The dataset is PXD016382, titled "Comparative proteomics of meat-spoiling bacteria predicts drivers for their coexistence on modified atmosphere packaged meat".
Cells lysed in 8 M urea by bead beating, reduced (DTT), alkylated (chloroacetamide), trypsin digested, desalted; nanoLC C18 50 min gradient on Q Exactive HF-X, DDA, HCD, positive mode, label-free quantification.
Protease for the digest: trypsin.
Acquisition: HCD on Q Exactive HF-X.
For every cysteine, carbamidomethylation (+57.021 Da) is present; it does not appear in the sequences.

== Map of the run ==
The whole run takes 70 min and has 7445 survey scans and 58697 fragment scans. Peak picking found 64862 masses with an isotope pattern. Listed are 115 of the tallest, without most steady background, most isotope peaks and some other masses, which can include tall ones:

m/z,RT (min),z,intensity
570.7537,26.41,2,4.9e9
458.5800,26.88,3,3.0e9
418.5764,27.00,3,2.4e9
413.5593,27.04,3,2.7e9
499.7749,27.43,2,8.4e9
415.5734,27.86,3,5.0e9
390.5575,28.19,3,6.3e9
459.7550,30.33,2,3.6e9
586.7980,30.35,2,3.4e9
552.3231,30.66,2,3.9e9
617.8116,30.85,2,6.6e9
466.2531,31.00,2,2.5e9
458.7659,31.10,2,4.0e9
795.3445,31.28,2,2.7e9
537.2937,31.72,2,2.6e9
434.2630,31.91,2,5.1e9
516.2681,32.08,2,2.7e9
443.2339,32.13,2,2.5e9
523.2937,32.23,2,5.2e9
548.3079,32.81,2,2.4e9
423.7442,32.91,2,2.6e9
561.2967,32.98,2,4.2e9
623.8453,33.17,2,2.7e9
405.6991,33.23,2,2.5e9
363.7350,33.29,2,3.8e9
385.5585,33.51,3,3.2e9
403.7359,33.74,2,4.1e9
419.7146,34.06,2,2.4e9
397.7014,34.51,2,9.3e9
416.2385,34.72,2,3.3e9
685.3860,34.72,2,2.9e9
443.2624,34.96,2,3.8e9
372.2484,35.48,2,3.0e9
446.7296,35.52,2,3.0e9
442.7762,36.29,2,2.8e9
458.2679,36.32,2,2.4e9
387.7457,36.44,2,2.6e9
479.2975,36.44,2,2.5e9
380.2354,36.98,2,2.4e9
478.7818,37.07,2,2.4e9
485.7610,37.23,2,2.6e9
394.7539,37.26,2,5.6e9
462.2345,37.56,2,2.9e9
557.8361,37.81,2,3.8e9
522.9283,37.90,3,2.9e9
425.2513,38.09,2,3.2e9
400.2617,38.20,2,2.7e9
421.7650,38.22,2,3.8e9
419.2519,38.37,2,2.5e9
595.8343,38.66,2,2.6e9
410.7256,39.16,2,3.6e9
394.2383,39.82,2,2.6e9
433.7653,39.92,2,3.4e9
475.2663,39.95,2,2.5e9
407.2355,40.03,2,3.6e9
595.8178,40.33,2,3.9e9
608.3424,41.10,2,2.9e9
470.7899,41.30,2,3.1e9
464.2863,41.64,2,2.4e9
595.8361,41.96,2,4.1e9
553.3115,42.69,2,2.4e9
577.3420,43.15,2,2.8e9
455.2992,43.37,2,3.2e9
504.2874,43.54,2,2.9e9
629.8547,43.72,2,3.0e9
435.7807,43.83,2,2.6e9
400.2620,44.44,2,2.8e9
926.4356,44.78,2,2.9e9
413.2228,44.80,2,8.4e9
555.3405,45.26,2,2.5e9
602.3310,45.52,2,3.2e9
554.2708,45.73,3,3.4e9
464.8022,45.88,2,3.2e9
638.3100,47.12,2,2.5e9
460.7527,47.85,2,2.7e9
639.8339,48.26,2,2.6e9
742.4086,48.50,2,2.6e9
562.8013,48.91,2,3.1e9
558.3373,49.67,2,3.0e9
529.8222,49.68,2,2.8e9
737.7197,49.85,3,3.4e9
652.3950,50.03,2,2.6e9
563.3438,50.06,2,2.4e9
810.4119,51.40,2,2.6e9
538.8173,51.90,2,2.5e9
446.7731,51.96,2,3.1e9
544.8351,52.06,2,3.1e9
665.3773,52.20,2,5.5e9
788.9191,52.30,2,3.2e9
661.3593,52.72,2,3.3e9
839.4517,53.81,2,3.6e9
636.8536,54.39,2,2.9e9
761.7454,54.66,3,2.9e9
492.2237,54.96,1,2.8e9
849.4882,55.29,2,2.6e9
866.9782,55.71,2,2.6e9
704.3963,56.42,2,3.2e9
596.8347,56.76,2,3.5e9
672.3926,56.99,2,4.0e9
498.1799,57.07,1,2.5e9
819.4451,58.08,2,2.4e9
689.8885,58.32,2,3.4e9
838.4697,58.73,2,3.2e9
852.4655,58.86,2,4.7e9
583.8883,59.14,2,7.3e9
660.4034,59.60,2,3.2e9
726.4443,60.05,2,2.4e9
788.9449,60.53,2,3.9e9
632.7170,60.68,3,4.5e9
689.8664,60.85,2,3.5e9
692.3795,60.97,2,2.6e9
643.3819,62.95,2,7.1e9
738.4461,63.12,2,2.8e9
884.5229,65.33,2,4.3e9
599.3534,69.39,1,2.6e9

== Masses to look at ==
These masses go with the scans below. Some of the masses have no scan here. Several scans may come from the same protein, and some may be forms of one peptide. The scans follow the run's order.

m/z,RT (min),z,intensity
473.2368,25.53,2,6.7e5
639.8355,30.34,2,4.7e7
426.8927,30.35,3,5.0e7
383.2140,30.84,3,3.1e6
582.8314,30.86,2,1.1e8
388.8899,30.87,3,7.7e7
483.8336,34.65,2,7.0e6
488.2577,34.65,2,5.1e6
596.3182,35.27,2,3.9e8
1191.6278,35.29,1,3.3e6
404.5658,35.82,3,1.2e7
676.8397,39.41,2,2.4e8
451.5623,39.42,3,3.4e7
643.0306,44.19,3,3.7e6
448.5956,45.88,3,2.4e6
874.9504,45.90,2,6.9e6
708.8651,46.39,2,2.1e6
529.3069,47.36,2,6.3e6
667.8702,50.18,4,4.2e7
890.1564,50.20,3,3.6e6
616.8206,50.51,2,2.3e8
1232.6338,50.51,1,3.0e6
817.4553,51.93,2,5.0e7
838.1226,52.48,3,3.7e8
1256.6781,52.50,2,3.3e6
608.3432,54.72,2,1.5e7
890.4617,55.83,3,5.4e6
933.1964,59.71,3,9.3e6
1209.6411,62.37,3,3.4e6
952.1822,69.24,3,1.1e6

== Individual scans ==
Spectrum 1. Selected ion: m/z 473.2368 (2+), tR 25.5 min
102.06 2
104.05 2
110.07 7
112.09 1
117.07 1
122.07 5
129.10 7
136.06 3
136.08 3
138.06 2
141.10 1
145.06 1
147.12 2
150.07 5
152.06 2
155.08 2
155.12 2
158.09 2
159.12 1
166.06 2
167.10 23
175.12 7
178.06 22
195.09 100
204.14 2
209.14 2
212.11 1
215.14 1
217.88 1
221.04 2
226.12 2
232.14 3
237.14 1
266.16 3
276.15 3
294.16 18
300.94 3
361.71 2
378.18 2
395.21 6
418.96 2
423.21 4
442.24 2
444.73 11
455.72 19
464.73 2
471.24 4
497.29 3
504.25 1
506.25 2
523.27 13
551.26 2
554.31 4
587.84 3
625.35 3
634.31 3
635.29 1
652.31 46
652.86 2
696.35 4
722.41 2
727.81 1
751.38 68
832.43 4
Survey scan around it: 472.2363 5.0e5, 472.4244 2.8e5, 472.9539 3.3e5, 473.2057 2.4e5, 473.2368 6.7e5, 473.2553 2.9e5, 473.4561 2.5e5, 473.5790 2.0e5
First choice: GHVEQYGR, near certain
Fragment assignments: 195.09 = b2, 751.38 = y6, 652.31 = y5, 167.10 = a2, 294.16 = b3, 523.27 = y4, 444.73 = y7^2, 175.12 = y1, 110.07 = imm. H, 395.21 = y3, 423.21 = b4, 232.14 = y2, 136.08 = imm. Y, 276.15 = b3-18, 634.31 = y5-18, 266.16 = a3, 209.14 = int(HV-28), 102.06 = imm. E, 158.09 = y1-17, 506.25 = y4-17, 378.18 = y3-17, 464.73 = precursor-17^2, 551.26 = b5, 112.09 = imm. R-17, 635.29 = y5-17, 212.11 = b4^2, 237.14 = int(HV)

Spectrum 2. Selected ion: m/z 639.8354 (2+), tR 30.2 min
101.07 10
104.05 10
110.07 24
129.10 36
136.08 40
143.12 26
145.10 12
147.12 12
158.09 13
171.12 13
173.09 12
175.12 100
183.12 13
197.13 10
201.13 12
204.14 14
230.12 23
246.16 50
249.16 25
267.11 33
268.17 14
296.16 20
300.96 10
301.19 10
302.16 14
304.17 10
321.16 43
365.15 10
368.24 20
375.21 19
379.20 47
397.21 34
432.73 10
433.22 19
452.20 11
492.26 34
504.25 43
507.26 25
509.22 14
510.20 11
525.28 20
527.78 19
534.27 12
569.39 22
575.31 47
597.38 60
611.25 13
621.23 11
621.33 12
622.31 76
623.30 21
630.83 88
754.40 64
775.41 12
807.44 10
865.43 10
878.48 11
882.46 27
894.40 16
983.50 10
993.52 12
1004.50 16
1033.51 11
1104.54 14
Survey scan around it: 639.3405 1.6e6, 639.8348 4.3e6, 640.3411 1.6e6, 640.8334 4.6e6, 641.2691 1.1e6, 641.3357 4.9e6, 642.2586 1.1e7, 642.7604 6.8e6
First choice: ERDATYSAPLR, near certain
Fragment assignments: 175.12 = y1, 630.83 = precursor-18^2, 575.31 = y10^2, 136.08 = imm. Y, 368.24 = y3-17, 894.40 = b8, 1104.54 = b10, 158.09 = y1-17, 993.52 = y9, 878.48 = y8, 807.44 = y7

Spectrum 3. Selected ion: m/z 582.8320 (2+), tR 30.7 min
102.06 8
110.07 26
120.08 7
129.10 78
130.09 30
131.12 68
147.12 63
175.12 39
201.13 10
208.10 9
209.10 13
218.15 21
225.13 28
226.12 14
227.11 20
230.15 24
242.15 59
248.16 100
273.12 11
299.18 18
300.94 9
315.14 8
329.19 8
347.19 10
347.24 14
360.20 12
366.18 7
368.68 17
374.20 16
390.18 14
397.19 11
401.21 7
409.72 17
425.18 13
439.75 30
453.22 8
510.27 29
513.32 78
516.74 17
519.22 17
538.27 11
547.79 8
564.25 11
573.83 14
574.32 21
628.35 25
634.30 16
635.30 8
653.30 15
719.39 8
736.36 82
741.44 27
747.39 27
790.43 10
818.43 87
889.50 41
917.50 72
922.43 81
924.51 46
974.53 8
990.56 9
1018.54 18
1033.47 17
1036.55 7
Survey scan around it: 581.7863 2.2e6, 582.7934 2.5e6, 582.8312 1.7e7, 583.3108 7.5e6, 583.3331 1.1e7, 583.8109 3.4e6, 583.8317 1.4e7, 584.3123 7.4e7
First choice: FRSENLAVTK, near certain
Fragment assignments: 248.16 = y2, 818.43 = b7, 129.10 = y1-18, 917.50 = b8, 147.12 = y1, 889.50 = a8, 130.09 = y1-17, 747.39 = b6, 230.15 = y2-18, 574.32 = precursor-17^2, 1018.54 = b9, 299.18 = int(NLA), 409.72 = b7^2, 374.20 = b6^2, 634.30 = b5, 573.83 = precursor-18^2, 790.43 = a7, 102.06 = imm. E, 401.21 = b7-17^2, 120.08 = imm. F

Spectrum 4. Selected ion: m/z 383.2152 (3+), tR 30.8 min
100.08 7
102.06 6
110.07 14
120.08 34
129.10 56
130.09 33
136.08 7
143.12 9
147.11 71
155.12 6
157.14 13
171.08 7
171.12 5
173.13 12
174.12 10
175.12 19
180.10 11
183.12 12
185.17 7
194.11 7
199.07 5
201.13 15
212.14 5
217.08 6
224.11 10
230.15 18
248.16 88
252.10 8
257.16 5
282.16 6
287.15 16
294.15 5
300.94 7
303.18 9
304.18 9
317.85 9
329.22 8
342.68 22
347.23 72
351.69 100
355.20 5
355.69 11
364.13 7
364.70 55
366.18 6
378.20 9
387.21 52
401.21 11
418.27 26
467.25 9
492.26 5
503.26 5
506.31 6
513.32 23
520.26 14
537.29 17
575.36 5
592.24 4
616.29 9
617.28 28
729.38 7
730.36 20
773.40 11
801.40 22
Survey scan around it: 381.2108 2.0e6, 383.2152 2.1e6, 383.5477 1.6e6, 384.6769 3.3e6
Compared with scan 3, this peptide measures about 17.03 Da lighter. Shared peaks include scan 3's y1 and y2. Moved by the same mass, divided by the ion's charge: scan 3's b5 to 617.28, b6 to 730.36, b7 to 801.40, b7^2 to 401.21.
First choice: FRSEN[Ammonia-loss]LAVTK, likely
Fragment assignments: 248.16 = y2, 347.23 = y3, 147.11 = y1, 129.10 = y1-18, 120.08 = imm. F, 130.09 = y1-17, 617.28 = b5, 418.27 = y4, 801.40 = b7, 730.36 = b6, 230.15 = y2-18, 287.15 = b2-17, 201.13 = y4-17^2, 520.26 = b4, 401.21 = b7^2, 773.40 = a7, 174.12 = y3^2, 143.12 = int(AV-28), 304.18 = b2, 329.22 = y3-18, 102.06 = imm. E, 282.16 = y8^3, 217.08 = int(SE), 199.07 = int(SE-18), 492.26 = y9-17^2, 171.12 = int(AV)

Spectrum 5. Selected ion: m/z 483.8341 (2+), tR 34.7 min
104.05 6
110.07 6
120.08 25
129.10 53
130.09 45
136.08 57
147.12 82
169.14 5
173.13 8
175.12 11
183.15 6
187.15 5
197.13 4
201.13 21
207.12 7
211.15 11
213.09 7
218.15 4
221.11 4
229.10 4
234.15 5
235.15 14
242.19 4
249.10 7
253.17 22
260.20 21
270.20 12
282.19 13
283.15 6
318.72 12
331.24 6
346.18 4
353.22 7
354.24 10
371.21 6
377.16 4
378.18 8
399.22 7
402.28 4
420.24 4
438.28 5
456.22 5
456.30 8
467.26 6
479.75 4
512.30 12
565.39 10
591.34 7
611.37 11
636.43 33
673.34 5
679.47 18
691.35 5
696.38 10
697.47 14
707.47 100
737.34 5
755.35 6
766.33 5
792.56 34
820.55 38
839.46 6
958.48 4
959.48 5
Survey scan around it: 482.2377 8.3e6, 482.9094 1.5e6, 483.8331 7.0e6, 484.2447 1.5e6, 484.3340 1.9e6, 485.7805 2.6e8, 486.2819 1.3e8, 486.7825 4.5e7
First choice: IRPVVAAIK, near certain
Fragment assignments: 707.47 = b7, 147.12 = y1, 129.10 = y1-18, 130.09 = y1-17, 820.55 = b8, 792.56 = a8, 636.43 = b6, 253.17 = b2-17, 260.20 = y2, 679.47 = a7, 697.47 = y7, 270.20 = b2, 318.72 = b6^2, 354.24 = b7^2, 565.39 = b5, 331.24 = y3, 438.28 = int(PVVAA), 169.14 = int(PV-28), 402.28 = y4, 242.19 = y2-18, 197.13 = int(PV)

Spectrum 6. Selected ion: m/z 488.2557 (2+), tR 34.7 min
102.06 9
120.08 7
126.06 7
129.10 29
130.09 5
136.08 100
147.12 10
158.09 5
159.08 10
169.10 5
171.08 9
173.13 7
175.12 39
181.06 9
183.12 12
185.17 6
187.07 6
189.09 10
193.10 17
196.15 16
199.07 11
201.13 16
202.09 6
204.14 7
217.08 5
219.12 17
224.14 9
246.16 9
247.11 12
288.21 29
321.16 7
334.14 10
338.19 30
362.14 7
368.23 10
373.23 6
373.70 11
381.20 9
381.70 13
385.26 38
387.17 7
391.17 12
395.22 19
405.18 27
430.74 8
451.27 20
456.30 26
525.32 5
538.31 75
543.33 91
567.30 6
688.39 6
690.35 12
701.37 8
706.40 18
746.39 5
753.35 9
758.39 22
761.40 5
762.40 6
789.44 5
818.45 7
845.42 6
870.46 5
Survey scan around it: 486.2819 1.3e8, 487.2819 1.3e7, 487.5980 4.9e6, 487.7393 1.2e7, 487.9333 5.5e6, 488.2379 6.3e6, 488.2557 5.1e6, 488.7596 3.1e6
First choice: DAT[Dehydrated]YSAPLR, very likely
Fragment assignments: 136.08 = imm. Y, 543.33 = y5, 175.12 = y1, 385.26 = y3, 288.21 = y2, 405.18 = int(AT[Dehydrated]YS), 456.30 = y4, 395.22 = y7^2, 706.40 = y6, 219.12 = int(T[Dehydrated]Y-28), 247.11 = int(T[Dehydrated]Y), 334.14 = int(T[Dehydrated]YS), 368.23 = y3-17, 159.08 = a2, 430.74 = y8^2, 688.39 = y6-18, 187.07 = b2, 158.09 = y1-17, 169.10 = int(AP), 789.44 = y7, 525.32 = y5-18

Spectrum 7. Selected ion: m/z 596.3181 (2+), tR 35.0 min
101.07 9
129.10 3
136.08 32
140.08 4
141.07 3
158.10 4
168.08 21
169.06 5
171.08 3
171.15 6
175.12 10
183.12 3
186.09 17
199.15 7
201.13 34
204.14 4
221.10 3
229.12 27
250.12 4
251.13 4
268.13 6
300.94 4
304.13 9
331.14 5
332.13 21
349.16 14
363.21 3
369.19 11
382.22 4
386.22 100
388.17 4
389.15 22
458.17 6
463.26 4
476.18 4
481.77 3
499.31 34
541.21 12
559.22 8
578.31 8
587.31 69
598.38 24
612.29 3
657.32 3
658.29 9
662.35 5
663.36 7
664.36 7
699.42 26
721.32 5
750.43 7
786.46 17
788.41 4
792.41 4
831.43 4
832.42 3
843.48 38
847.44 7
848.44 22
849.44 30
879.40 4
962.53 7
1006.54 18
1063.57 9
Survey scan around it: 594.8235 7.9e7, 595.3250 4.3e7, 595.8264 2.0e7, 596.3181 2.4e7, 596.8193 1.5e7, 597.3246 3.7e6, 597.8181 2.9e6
First choice: QGYGSTVIPNR, near certain
Fragment assignments: 386.22 = y3, 587.31 = precursor-18^2, 843.48 = y8, 499.31 = y4, 201.13 = int(TV), 136.08 = imm. Y, 699.42 = y6, 598.38 = y5, 389.15 = b4-17, 332.13 = b3-17, 168.08 = b2-18, 1006.54 = y9, 186.09 = b2, 786.46 = y7, 349.16 = b3, 369.19 = y3-17, 175.12 = y1, 1063.57 = y10, 101.07 = a1, 169.06 = b2-17, 331.14 = b3-18, 788.41 = b8-18, 158.10 = a2, 388.17 = b4-18, 476.18 = b5-17, 183.12 = int(TV-18), 221.10 = int(GY)

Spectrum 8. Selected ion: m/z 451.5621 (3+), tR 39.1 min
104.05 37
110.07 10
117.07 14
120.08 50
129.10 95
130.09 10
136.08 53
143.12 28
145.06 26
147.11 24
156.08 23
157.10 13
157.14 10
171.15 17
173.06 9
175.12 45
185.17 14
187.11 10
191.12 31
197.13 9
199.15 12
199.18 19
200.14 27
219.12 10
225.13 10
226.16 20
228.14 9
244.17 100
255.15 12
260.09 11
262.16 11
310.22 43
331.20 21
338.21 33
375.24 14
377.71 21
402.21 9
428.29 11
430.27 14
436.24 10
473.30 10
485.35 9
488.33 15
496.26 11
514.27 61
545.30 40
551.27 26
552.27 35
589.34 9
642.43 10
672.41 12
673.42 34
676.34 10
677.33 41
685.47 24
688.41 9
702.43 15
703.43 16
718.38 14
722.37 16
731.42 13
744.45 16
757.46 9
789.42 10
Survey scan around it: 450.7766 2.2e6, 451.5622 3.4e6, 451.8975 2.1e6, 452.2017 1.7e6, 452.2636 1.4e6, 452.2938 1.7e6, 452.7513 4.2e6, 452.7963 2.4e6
First choice: ERLDYMDVSPK, near certain
Fragment assignments: 244.17 = y2, 129.10 = y1-18, 514.27 = b4, 136.08 = imm. Y, 677.33 = b5, 545.30 = y5, 104.05 = imm. M, 191.12 = b3-18^2, 147.11 = y1, 331.20 = y3, 226.16 = y2-18, 430.27 = y4, 157.10 = y3-18^2, 496.26 = b4-18, 130.09 = y1-17, 676.34 = y6

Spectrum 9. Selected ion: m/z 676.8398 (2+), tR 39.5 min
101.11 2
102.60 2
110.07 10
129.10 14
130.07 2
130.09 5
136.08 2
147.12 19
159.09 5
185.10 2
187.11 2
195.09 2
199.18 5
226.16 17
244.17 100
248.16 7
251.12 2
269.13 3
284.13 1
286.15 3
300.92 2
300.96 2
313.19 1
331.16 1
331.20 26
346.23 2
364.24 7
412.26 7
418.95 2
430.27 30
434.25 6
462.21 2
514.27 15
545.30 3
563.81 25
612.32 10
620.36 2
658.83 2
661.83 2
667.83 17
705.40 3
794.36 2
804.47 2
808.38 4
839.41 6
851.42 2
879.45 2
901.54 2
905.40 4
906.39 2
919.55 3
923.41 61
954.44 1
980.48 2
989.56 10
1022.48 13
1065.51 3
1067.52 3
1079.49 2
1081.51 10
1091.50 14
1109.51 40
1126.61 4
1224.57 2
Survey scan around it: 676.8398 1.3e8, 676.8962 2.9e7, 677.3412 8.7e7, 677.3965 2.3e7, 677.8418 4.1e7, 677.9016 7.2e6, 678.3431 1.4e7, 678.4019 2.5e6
Same neutral mass as scan 8, in a different charge state and at about the same time. Recurring here: scan 8's b4, y1, y2, y3, y4 and y5.
First choice: ERLDYMDVSPK, near certain
Fragment assignments: 244.17 = y2, 923.41 = b7, 1109.51 = b9, 430.27 = y4, 331.20 = y3, 147.12 = y1, 226.16 = y2-18, 667.83 = precursor-18^2, 514.27 = b4, 129.10 = y1-18, 1091.50 = b9-18, 1022.48 = b8, 1081.51 = a9, 612.32 = y10^2, 412.26 = y4-18, 839.41 = y7, 130.09 = y1-17, 808.38 = b6, 905.40 = b7-18, 545.30 = y5, 269.13 = b2-17, 286.15 = b2, 1067.52 = y9, 101.11 = imm. K, 462.21 = b7^2, 185.10 = int(SP), 136.08 = imm. Y, 906.39 = b7-17, 187.11 = int(VS), 954.44 = y8, 313.19 = y3-18

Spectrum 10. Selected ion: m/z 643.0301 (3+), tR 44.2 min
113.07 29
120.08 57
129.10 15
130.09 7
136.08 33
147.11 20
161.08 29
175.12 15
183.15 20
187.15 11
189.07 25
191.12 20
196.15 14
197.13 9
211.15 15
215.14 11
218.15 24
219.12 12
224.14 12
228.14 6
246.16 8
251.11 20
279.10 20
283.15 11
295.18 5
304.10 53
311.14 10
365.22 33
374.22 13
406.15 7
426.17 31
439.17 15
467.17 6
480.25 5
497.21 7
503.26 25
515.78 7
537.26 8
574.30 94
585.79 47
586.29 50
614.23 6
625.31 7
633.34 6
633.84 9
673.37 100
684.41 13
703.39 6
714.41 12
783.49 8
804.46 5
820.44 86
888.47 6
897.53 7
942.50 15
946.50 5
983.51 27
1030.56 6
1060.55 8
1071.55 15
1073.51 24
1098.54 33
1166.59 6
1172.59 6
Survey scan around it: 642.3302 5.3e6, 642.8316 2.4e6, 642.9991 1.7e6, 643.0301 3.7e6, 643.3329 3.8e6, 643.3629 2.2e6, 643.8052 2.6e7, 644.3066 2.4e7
First choice: RLAETLVNPETGEIVASK, likely
Fragment assignments: 820.44 = y16-18^2, 147.11 = y1, 129.10 = y1-18, 684.41 = b6, 783.49 = b7, 515.78 = y10^2, 897.53 = b8, 130.09 = y1-17, 1030.56 = y10, 804.46 = y8

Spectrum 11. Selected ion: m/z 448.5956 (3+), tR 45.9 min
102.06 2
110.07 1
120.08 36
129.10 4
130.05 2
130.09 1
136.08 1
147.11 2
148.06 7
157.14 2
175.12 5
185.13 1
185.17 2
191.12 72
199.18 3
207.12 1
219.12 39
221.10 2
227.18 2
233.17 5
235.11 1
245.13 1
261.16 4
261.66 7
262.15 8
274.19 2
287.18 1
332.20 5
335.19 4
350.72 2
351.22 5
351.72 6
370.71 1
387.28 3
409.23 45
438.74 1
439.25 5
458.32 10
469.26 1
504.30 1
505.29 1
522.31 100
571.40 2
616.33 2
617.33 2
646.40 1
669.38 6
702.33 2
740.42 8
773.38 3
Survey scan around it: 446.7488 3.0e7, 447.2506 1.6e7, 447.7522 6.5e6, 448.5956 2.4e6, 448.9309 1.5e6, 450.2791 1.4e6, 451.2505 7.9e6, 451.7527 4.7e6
First choice: KDITEDAIAIVR, very likely
Fragment assignments: 458.32 = y4, 175.12 = y1, 773.38 = b7, 387.28 = y3, 571.40 = y5, 102.06 = imm. E, 274.19 = y2

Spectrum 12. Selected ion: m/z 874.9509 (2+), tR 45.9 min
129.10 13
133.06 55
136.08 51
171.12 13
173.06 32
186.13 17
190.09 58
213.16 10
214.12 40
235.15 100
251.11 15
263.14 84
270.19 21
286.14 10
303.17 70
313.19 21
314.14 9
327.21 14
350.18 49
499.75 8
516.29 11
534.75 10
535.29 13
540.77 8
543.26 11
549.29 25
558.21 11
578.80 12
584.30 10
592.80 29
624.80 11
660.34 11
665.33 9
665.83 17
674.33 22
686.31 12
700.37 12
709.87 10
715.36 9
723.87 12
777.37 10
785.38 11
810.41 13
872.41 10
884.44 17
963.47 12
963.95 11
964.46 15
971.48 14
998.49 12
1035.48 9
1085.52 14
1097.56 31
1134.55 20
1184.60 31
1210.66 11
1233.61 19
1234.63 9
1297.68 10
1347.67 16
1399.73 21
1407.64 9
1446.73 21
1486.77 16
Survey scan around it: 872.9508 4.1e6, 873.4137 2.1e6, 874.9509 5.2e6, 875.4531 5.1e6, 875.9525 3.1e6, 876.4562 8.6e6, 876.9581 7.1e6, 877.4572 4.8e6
First choice: VYSPTDEDKVVNVIGN, near certain
Fragment assignments: 235.15 = a2, 263.14 = b2, 303.17 = y3, 190.09 = y2, 133.06 = y1, 136.08 = imm. Y, 350.18 = b3, 214.12 = int(VN), 173.06 = y2-17, 1184.60 = y11-17, 592.80 = y11-17^2, 674.33 = b12^2, 270.19 = int(VIG), 313.19 = int(VVN), 1446.73 = b13, 1399.73 = y13, 1134.55 = b10, 1233.61 = b11, 186.13 = int(VN-28), 665.83 = b12-17^2, 1347.67 = b12, 1486.77 = y14, 251.11 = int(YS), 327.21 = int(NVI), 535.29 = y10-17^2, 171.12 = int(IG), 723.87 = b13^2, 700.37 = y13^2, 686.31 = int(PTDEDK), 516.29 = y5, 558.21 = int(PTDED), 286.14 = y3-17, 213.16 = int(VI), 314.14 = int(PTD), 665.33 = b12-18^2, 1035.48 = b9, 715.36 = b13-17^2

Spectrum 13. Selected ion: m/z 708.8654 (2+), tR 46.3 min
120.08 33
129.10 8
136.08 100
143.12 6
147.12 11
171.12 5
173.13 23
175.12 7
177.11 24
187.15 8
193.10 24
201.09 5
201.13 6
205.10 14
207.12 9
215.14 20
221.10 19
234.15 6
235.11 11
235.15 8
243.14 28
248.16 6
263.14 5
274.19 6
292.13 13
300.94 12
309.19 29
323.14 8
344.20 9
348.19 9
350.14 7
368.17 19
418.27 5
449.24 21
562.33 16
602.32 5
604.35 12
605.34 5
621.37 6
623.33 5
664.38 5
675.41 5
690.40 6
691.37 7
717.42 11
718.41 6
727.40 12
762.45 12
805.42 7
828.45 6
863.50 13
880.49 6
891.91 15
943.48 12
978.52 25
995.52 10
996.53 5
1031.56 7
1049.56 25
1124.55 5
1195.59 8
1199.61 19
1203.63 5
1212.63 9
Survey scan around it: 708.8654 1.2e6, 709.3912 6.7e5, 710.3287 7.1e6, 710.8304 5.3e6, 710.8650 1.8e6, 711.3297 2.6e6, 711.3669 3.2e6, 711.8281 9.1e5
First choice: GFYADTSIITNSK, near certain
Fragment assignments: 136.08 = imm. Y, 120.08 = imm. F, 1049.56 = y10, 978.52 = y9, 177.11 = a2, 173.13 = int(SI-28), 449.24 = y4, 215.14 = int(IT), 368.17 = b3, 562.33 = y5, 205.10 = b2, 863.50 = y8, 762.45 = y7, 147.12 = y1, 235.11 = int(YA), 348.19 = y3, 207.12 = int(YA-28), 1212.63 = y11, 129.10 = y1-18, 1195.59 = y11-17, 187.15 = int(IT-28), 1031.56 = y10-18, 350.14 = int(YAD), 234.15 = y2, 201.13 = int(SI), 675.41 = y6

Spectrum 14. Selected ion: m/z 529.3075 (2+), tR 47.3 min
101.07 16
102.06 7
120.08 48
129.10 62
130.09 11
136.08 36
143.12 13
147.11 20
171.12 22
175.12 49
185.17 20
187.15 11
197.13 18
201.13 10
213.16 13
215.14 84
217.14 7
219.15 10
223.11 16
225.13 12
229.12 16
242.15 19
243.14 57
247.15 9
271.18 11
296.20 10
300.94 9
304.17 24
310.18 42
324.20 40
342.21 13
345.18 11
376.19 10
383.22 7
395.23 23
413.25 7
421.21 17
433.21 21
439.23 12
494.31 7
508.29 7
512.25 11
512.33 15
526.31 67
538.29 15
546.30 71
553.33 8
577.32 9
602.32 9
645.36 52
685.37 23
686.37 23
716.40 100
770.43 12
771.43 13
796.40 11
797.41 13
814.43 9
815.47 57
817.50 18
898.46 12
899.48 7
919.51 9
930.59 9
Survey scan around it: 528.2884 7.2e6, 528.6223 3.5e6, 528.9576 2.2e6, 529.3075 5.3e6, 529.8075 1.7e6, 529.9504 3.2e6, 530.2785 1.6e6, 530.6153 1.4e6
First choice: ELVAVLEER, near certain
Fragment assignments: 716.40 = y6, 215.14 = a2, 546.30 = y4, 815.47 = y7, 243.14 = b2, 645.36 = y5, 175.12 = y1, 324.20 = b3-18, 304.17 = y2, 395.23 = b4-18, 171.12 = int(VA), 433.21 = y3, 185.17 = int(LV-28), 213.16 = int(LV), 143.12 = int(VA-28), 342.21 = b3, 225.13 = b2-18, 102.06 = a1, 413.25 = b4
Probable second peptide in the scan: KPVGSGPFQFVEYK (3+, m/z 528.29): 147.11 = y1, 310.18 = y2, 439.23 = y3, 526.31 = b6, 538.29 = y4, 685.37 = y5, 770.43 = b8

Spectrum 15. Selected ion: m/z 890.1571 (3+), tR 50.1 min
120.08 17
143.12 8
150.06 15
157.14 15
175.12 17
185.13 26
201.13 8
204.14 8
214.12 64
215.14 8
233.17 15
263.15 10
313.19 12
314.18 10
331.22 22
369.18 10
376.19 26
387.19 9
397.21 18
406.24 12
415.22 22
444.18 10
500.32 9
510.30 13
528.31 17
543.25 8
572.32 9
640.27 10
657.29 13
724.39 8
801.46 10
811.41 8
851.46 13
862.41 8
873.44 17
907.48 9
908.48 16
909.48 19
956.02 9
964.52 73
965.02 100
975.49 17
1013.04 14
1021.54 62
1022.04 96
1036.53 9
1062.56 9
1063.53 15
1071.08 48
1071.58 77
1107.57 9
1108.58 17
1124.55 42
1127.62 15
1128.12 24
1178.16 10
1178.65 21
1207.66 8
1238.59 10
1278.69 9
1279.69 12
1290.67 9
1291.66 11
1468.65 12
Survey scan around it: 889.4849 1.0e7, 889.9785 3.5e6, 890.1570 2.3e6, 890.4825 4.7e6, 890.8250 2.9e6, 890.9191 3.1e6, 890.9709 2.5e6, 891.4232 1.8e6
First choice: LAETLVNPETGEIVASKDEILDRR, very likely
Fragment assignments: 965.02 = y17^2+i, 1022.04 = y18^2+i, 1071.58 = y19^2+i, 964.52 = y17^2, 1021.54 = y18^2, 1071.08 = y19^2, 185.13 = b2, 1128.12 = y20^2+i, 331.22 = y2, 415.22 = b4, 1178.65 = y21^2+i, 397.21 = b4-18, 175.12 = y1, 528.31 = b5, 157.14 = a2, 1127.62 = y20^2, 1013.04 = y18-17^2, 510.30 = b5-18, 851.46 = y15^2, 314.18 = b3, 1178.16 = y21^2, 956.02 = y17-17^2, 907.48 = y16-17^2, 1062.56 = y19-17^2

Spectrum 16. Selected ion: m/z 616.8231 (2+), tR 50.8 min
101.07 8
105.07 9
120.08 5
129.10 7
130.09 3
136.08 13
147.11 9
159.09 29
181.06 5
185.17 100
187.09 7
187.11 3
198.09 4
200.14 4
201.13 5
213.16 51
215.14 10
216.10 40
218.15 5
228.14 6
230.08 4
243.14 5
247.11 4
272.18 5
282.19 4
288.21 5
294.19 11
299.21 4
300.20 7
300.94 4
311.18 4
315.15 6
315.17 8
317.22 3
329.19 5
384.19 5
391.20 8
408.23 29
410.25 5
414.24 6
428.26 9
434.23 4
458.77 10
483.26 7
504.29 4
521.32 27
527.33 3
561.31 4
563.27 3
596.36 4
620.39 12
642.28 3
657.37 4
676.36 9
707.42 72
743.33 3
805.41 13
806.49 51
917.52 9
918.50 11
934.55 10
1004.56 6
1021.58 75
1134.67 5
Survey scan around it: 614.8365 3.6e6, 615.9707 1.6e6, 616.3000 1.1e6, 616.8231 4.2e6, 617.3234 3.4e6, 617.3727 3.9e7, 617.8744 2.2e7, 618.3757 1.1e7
First choice: GAWLELETDAK, very likely
Fragment assignments: 159.09 = imm. W, 805.41 = y7, 918.50 = y8, 147.11 = y1, 676.36 = y6, 315.17 = y3-18, 101.07 = a2, 129.10 = y1-18, 315.15 = b3, 201.13 = y2-17, 218.15 = y2, 200.14 = y2-18, 434.23 = y4, 563.27 = y5, 130.09 = y1-17
Probable second peptide in the scan: VLSQVSVINFK (2+, m/z 617.37): 213.16 = b2, 294.19 = y2, 300.20 = b3, 408.23 = y3, 428.26 = b4, 521.32 = y4, 527.33 = b5, 620.39 = y5, 707.42 = y6, 806.49 = y7, 934.55 = y8, 1021.58 = y9, 1134.67 = y10

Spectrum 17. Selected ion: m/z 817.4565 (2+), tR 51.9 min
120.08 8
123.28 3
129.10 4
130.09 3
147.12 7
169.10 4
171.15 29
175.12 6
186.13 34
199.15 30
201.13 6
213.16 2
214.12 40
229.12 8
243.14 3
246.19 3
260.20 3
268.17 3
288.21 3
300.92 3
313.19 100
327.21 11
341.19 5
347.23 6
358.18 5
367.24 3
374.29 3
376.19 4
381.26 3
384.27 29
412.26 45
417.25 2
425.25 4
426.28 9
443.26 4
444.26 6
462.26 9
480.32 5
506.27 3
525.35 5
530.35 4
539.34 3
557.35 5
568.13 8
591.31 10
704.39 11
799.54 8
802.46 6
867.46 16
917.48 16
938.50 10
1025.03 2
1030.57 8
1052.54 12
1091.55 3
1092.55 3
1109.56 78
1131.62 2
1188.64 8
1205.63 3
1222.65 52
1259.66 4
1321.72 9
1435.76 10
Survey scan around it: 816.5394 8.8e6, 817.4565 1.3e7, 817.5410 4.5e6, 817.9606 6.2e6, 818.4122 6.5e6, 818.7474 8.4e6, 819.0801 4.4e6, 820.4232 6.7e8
First choice: VVNVIGNAYLEDTVK, near certain
Fragment assignments: 313.19 = b3, 1109.56 = y10, 1222.65 = y11, 412.26 = b4, 214.12 = int(VN), 186.13 = int(VN-28), 199.15 = b2, 384.27 = a4, 171.15 = a2, 867.46 = y7, 1052.54 = y9, 327.21 = int(NVI), 704.39 = y6, 591.31 = y5, 1435.76 = y13, 938.50 = y8, 462.26 = y4, 1321.72 = y12, 147.12 = y1, 201.13 = int(TV), 347.23 = y3, 525.35 = b5, 129.10 = y1-18, 1092.55 = y10-17, 1091.55 = y10-18, 1205.63 = y11-17, 246.19 = y2, 243.14 = int(LE), 130.09 = y1-17, 213.16 = int(VI)

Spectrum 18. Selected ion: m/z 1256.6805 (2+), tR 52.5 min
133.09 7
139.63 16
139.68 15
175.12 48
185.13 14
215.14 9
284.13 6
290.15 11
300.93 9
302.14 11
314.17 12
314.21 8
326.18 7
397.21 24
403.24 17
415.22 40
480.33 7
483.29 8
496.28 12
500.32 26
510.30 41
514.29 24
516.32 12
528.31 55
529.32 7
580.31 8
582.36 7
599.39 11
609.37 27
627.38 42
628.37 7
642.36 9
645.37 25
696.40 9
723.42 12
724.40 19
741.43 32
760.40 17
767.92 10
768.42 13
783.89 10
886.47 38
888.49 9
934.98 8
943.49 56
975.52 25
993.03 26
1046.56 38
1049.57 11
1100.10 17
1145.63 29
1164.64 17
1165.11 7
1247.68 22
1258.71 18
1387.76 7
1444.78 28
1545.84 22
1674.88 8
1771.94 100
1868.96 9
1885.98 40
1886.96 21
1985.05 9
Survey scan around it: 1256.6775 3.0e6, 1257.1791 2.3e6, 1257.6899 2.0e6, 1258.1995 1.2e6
Against scan 15, this peptide measures about 156.10 Da lighter. Recurring here: that scan's b2, b3, b4, b5 and y1. Moved by the same mass, divided by the ion's charge: scan 15's y17^2 to 886.47 (y16^2 here), y18^2 to 943.49 (y17^2 here), y19^2 to 993.03 (y18^2 here), y20^2 to 1049.57 (y19^2 here), y21^2 to 1100.10 (y20^2 here).
First choice: LAETLVNPETGEIVASKDEILDR, near certain
Fragment assignments: 1771.94 = y16, 943.49 = y17^2, 528.31 = b5, 175.12 = y1, 627.38 = b6, 510.30 = b5-18, 1885.98 = y17, 415.22 = b4, 1046.56 = y9, 886.47 = y16^2, 741.43 = b7, 1145.63 = y10, 1444.78 = y13, 609.37 = b6-18, 500.32 = a5, 993.03 = y18^2, 975.52 = y8, 645.37 = y5, 397.21 = b4-18, 1247.68 = precursor-18^2, 1545.84 = y14, 724.40 = b7-17, 1258.71 = y11, 403.24 = y3, 760.40 = y6, 1100.10 = y20^2, 185.13 = b2, 723.42 = b7-18, 314.17 = b3, 516.32 = y4, 302.14 = int(AET), 1049.57 = y19^2, 599.39 = a6, 290.15 = y2, 215.14 = int(TL), 1985.05 = y18, 888.49 = y7, 1868.96 = y17-17, 1674.88 = y15, 934.98 = y17-17^2, 314.21 = int(TLV), 1387.76 = y12, 284.13 = int(AET-18)

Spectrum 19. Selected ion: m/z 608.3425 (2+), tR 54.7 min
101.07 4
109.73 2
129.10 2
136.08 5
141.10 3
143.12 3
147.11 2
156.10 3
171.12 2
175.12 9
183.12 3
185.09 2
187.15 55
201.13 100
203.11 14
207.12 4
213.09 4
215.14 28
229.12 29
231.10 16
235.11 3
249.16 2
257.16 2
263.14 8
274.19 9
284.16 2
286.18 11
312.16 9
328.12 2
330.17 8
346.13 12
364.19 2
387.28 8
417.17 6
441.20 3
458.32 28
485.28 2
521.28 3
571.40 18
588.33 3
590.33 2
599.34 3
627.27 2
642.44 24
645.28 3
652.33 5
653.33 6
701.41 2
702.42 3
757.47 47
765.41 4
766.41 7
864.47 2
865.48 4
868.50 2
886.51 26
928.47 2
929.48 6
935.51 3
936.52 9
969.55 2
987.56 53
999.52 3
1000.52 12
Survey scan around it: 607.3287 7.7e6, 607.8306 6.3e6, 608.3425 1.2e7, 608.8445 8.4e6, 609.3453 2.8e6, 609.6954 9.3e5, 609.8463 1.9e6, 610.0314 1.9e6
Against scan 11, the neutral mass is about 128.09 Da lighter. The peaks in common include scan 11's y1, y2, y3, y4 and y5. Shifted by that mass: that scan's b7 to 645.28 (b6 here).
First choice: DITEDAIAIVR, near certain
Fragment assignments: 201.13 = a2, 987.56 = y9, 757.47 = y7, 229.12 = b2, 458.32 = y4, 886.51 = y8, 642.44 = y6, 571.40 = y5, 231.10 = int(TE), 203.11 = int(TE-28), 346.13 = int(TED), 175.12 = y1, 312.16 = b3-18, 274.19 = y2, 387.28 = y3, 330.17 = b3, 417.17 = int(TEDA), 213.09 = int(TE-18), 441.20 = b4-18, 599.34 = precursor-18^2, 645.28 = b6, 485.28 = y9-18^2, 328.12 = int(TED-18), 627.27 = b6-18, 969.55 = y9-18, 868.50 = y8-18, 257.16 = y2-17
Probable second peptide in the scan: TLAYLMNM[Oxidation]LK (2+, m/z 607.33): 147.11 = y1, 215.14 = b2, 286.18 = b3, 521.28 = y4, 652.33 = y5, 765.41 = y6, 999.52 = y8

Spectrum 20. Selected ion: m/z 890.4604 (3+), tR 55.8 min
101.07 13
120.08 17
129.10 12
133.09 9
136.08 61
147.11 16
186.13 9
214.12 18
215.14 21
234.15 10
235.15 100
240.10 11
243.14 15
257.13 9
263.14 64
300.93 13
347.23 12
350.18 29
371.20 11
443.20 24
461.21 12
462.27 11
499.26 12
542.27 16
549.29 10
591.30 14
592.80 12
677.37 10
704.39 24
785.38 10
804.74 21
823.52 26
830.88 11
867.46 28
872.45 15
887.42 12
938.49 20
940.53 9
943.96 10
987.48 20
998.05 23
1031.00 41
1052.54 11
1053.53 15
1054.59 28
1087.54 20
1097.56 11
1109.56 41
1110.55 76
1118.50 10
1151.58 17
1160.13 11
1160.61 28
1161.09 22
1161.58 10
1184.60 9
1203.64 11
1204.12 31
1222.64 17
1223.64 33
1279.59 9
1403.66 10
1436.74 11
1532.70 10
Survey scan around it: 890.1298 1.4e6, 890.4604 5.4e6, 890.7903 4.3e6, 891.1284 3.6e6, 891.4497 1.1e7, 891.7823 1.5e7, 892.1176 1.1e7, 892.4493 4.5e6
First choice: VYSPTDEDKVVNVIGN[Deamidated]AYLEDTVK, toss-up; VYSPTDEDKVVN[Deamidated]VIGNAYLEDTVK, toss-up
Fragment assignments for the leading candidate: 235.15 = a2, 1110.55 = y10, 263.14 = b2, 136.08 = imm. Y, 1223.64 = y11, 1204.12 = y22^2, 350.18 = b3, 1160.61 = y21^2, 867.46 = y7, 704.39 = y6, 215.14 = int(LE-28), 938.49 = y8, 214.12 = int(VN), 1151.58 = y21-18^2, 147.11 = y1, 243.14 = int(LE), 1053.53 = y9, 591.30 = y5, 347.23 = y3, 129.10 = y1-18, 1436.74 = y13, 1052.54 = y19-18^2, 186.13 = int(VN-28)

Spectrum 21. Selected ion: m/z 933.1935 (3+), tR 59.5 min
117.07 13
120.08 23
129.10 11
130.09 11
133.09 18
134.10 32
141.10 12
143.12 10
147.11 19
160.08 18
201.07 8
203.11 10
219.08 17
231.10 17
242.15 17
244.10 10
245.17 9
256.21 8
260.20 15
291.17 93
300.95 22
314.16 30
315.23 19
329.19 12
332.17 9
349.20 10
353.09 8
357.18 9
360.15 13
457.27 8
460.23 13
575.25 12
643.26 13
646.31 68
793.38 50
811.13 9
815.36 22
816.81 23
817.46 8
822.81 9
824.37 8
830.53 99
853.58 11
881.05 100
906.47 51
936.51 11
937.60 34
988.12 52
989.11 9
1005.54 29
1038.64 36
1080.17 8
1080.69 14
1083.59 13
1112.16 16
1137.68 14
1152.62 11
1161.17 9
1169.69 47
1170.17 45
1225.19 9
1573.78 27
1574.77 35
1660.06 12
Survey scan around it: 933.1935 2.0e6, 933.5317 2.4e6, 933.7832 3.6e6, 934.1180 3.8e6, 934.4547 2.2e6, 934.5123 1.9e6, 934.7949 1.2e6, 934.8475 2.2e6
First choice: MSIQDM[Oxidation]TTITPQQLINIRPVVAAIK, near certain
Fragment assignments: 881.05 = y16^2, 830.53 = y15^2, 988.12 = y18^2, 1169.69 = y21^2, 1038.64 = y19^2, 937.60 = y17^2, 314.16 = b3-18, 147.11 = y1, 219.08 = b2, 242.15 = int(VAA), 1112.16 = y20^2, 260.20 = y2, 1080.69 = y10, 1137.68 = y21-64^2, 460.23 = b4, 575.25 = b5, 1660.06 = y15, 329.19 = int(SIQ), 130.09 = y1-17, 129.10 = y1-18, 853.58 = y8, 1225.19 = y22-17^2, 332.17 = b3, 1161.17 = y21-17^2, 357.18 = int(IQD), 822.81 = y22^3, 201.07 = b2-18

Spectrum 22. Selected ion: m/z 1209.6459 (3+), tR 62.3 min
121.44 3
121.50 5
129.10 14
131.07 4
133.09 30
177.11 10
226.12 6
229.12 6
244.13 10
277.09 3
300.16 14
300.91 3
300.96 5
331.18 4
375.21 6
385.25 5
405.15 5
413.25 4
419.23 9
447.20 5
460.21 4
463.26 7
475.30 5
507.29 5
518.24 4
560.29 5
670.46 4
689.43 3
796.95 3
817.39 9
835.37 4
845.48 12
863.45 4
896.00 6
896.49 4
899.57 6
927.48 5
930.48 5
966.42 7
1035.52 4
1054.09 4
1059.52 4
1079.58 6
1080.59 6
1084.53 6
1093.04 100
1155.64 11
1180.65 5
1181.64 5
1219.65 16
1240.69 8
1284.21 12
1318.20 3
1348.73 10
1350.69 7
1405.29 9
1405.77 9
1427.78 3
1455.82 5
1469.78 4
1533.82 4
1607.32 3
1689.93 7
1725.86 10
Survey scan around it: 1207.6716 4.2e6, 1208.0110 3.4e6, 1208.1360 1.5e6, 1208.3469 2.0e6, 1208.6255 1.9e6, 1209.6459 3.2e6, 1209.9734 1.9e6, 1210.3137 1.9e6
First choice: LDAIM[Oxidation]EQLESGLGFTTLTPHGGALEEPITIQSIK picked at isotope +1, very likely
Fragment assignments: 129.10 = y1-18, 300.16 = b3, 1284.21 = y25^2, 845.48 = y16^2, 1155.64 = y22^2, 1348.73 = y26^2, 817.39 = b7, 419.23 = int(LGFT), 1240.69 = y24^2, 463.26 = int(FTTL), 1689.93 = y16, 899.57 = y8, 375.21 = int(GLGF), 229.12 = b2, 896.00 = y17^2, 385.25 = a4, 447.20 = int(DAIM[Oxidation]), 930.48 = b8, 475.30 = y4, 405.15 = int(M[Oxidation]EQ), 1455.82 = y14, 560.29 = b5, 1059.52 = b9, 413.25 = b4, 518.24 = int(IM[Oxidation]EQ), 1533.82 = y29^2, 796.95 = y15^2, 689.43 = y6

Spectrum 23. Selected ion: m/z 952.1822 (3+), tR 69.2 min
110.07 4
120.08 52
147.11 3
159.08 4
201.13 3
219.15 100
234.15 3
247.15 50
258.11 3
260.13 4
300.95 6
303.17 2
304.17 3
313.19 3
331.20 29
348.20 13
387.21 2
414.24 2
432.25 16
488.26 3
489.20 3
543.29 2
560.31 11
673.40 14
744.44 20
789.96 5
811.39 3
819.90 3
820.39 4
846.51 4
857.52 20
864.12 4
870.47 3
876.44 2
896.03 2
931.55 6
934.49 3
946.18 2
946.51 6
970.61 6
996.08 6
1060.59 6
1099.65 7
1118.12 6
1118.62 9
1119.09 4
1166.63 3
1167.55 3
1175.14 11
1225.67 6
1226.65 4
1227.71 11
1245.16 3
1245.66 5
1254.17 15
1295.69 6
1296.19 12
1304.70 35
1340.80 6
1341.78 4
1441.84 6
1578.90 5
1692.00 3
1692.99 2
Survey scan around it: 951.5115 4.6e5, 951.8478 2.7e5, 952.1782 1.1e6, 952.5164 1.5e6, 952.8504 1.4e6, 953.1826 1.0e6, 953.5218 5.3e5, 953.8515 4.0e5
First choice: FVTGTNDEEAVLHTIQEILALQTPSK, near certain
Fragment assignments: 219.15 = a2, 120.08 = imm. F, 247.15 = b2, 1304.70 = y24^2, 331.20 = y3, 744.44 = y7, 857.52 = y8, 432.25 = y4, 1254.17 = y23^2, 673.40 = y6, 348.20 = b3, 1296.19 = y24-17^2, 1227.71 = y11, 560.31 = y5, 1175.14 = y21^2, 1118.62 = y20^2+i, 1099.65 = y10, 1295.69 = y24-18^2, 1441.84 = y13, 970.61 = y9, 996.08 = y18^2, 931.55 = y17^2, 1118.12 = y20^2, 946.51 = precursor-17^3, 1340.80 = y12, 1060.59 = y19^2, 1245.66 = y23-17^2, 1578.90 = y14, 789.96 = y14^2, 846.51 = y15^2, 110.07 = imm. H, 159.08 = int(TG), 260.13 = int(TGT), 1692.00 = y15, 313.19 = y3-18, 201.13 = int(VT), 147.11 = y1, 1166.63 = y21-17^2, 488.26 = b5-18, 1245.16 = y23-18^2, 258.11 = int(QE), 234.15 = y2, 946.18 = precursor-18^3, 414.24 = y4-18, 387.21 = b4-18, 543.29 = y5-17, 896.03 = y16^2

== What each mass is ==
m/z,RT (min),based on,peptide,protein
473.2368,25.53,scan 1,GHVEQYGR,rpoB
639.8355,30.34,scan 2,ERDATYSAPLR,rpoB
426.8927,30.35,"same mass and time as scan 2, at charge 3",ERDATYSAPLR,rpoB
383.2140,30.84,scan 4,FRSEN[Ammonia-loss]LAVTK (uncertain),"rpoB, if the peptide is right"
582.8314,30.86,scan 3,FRSENLAVTK,rpoB
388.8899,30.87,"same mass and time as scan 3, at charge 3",FRSENLAVTK,rpoB
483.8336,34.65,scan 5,IRPVVAAIK,rpoB
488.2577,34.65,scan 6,DAT[Dehydrated]YSAPLR,rpoB
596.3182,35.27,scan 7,QGYGSTVIPNR,rpoB
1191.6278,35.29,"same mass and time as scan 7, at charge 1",QGYGSTVIPNR,rpoB
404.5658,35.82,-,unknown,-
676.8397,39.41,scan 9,ERLDYMDVSPK,rpoB
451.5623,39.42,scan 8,ERLDYMDVSPK,rpoB
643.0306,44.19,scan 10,RLAETLVNPETGEIVASK (uncertain),"rpoB, if the peptide is right"
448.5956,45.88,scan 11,KDITEDAIAIVR,Putative hydrolase (A0A2X0SE46)
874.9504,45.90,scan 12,VYSPTDEDKVVNVIGN,rpoB
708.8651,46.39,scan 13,GFYADTSIITNSK,Tetratricopeptide repeat protein (A0A1D2KDQ4)
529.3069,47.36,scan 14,ELVAVLEER,Tetratricopeptide repeat protein (A0A1D2KDQ4)
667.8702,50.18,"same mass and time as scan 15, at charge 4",LAETLVNPETGEIVASKDEILDRR,rpoB
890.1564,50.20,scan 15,LAETLVNPETGEIVASKDEILDRR,rpoB
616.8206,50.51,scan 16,GAWLELETDAK,rpoB
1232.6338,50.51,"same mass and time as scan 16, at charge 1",GAWLELETDAK,rpoB
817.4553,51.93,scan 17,VVNVIGNAYLEDTVK,rpoB
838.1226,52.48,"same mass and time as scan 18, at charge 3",LAETLVNPETGEIVASKDEILDR,rpoB
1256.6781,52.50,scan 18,LAETLVNPETGEIVASKDEILDR,rpoB
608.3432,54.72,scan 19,DITEDAIAIVR,Putative hydrolase (A0A2X0SE46)
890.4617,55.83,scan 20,VYSPTDEDKVVNVIGN[Deamidated]AYLEDTVK (site uncertain),rpoB
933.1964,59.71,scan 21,MSIQDM[Oxidation]TTITPQQLINIRPVVAAIK,rpoB
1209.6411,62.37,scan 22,LDAIM[Oxidation]EQLESGLGFTTLTPHGGALEEPITIQSIK picked at isotope +1,rpoB
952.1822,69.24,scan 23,FVTGTNDEEAVLHTIQEILALQTPSK,Putative hydrolase (A0A2X0SE46)

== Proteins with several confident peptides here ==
- Scans 1, 2, 3, 5, 6, 7, 8, 9, 12, 15, 16, 17, 18, 20, 21 and 22: 15 peptides of DNA-directed RNA polymerase subunit beta (rpoB, A0A1D2JV75). These scans cover residues 3-10, 83-93, 156-177, 290-313, 315-372, 433-457 and 594-614 of its 1186 residues. Scans 4 and 10 may belong here too.
- Scans 11, 19 and 23: 3 peptides of Putative hydrolase (BTBSAS_80102, A0A2X0SE46). These scans cover residues 116-127 and 244-269 of its 269 residues.
- Scans 13 and 14: 2 peptides of Tetratricopeptide repeat protein (CNY62_07200, A0A1D2KDQ4). These scans cover residues 124-132 and 392-404 of its 505 residues.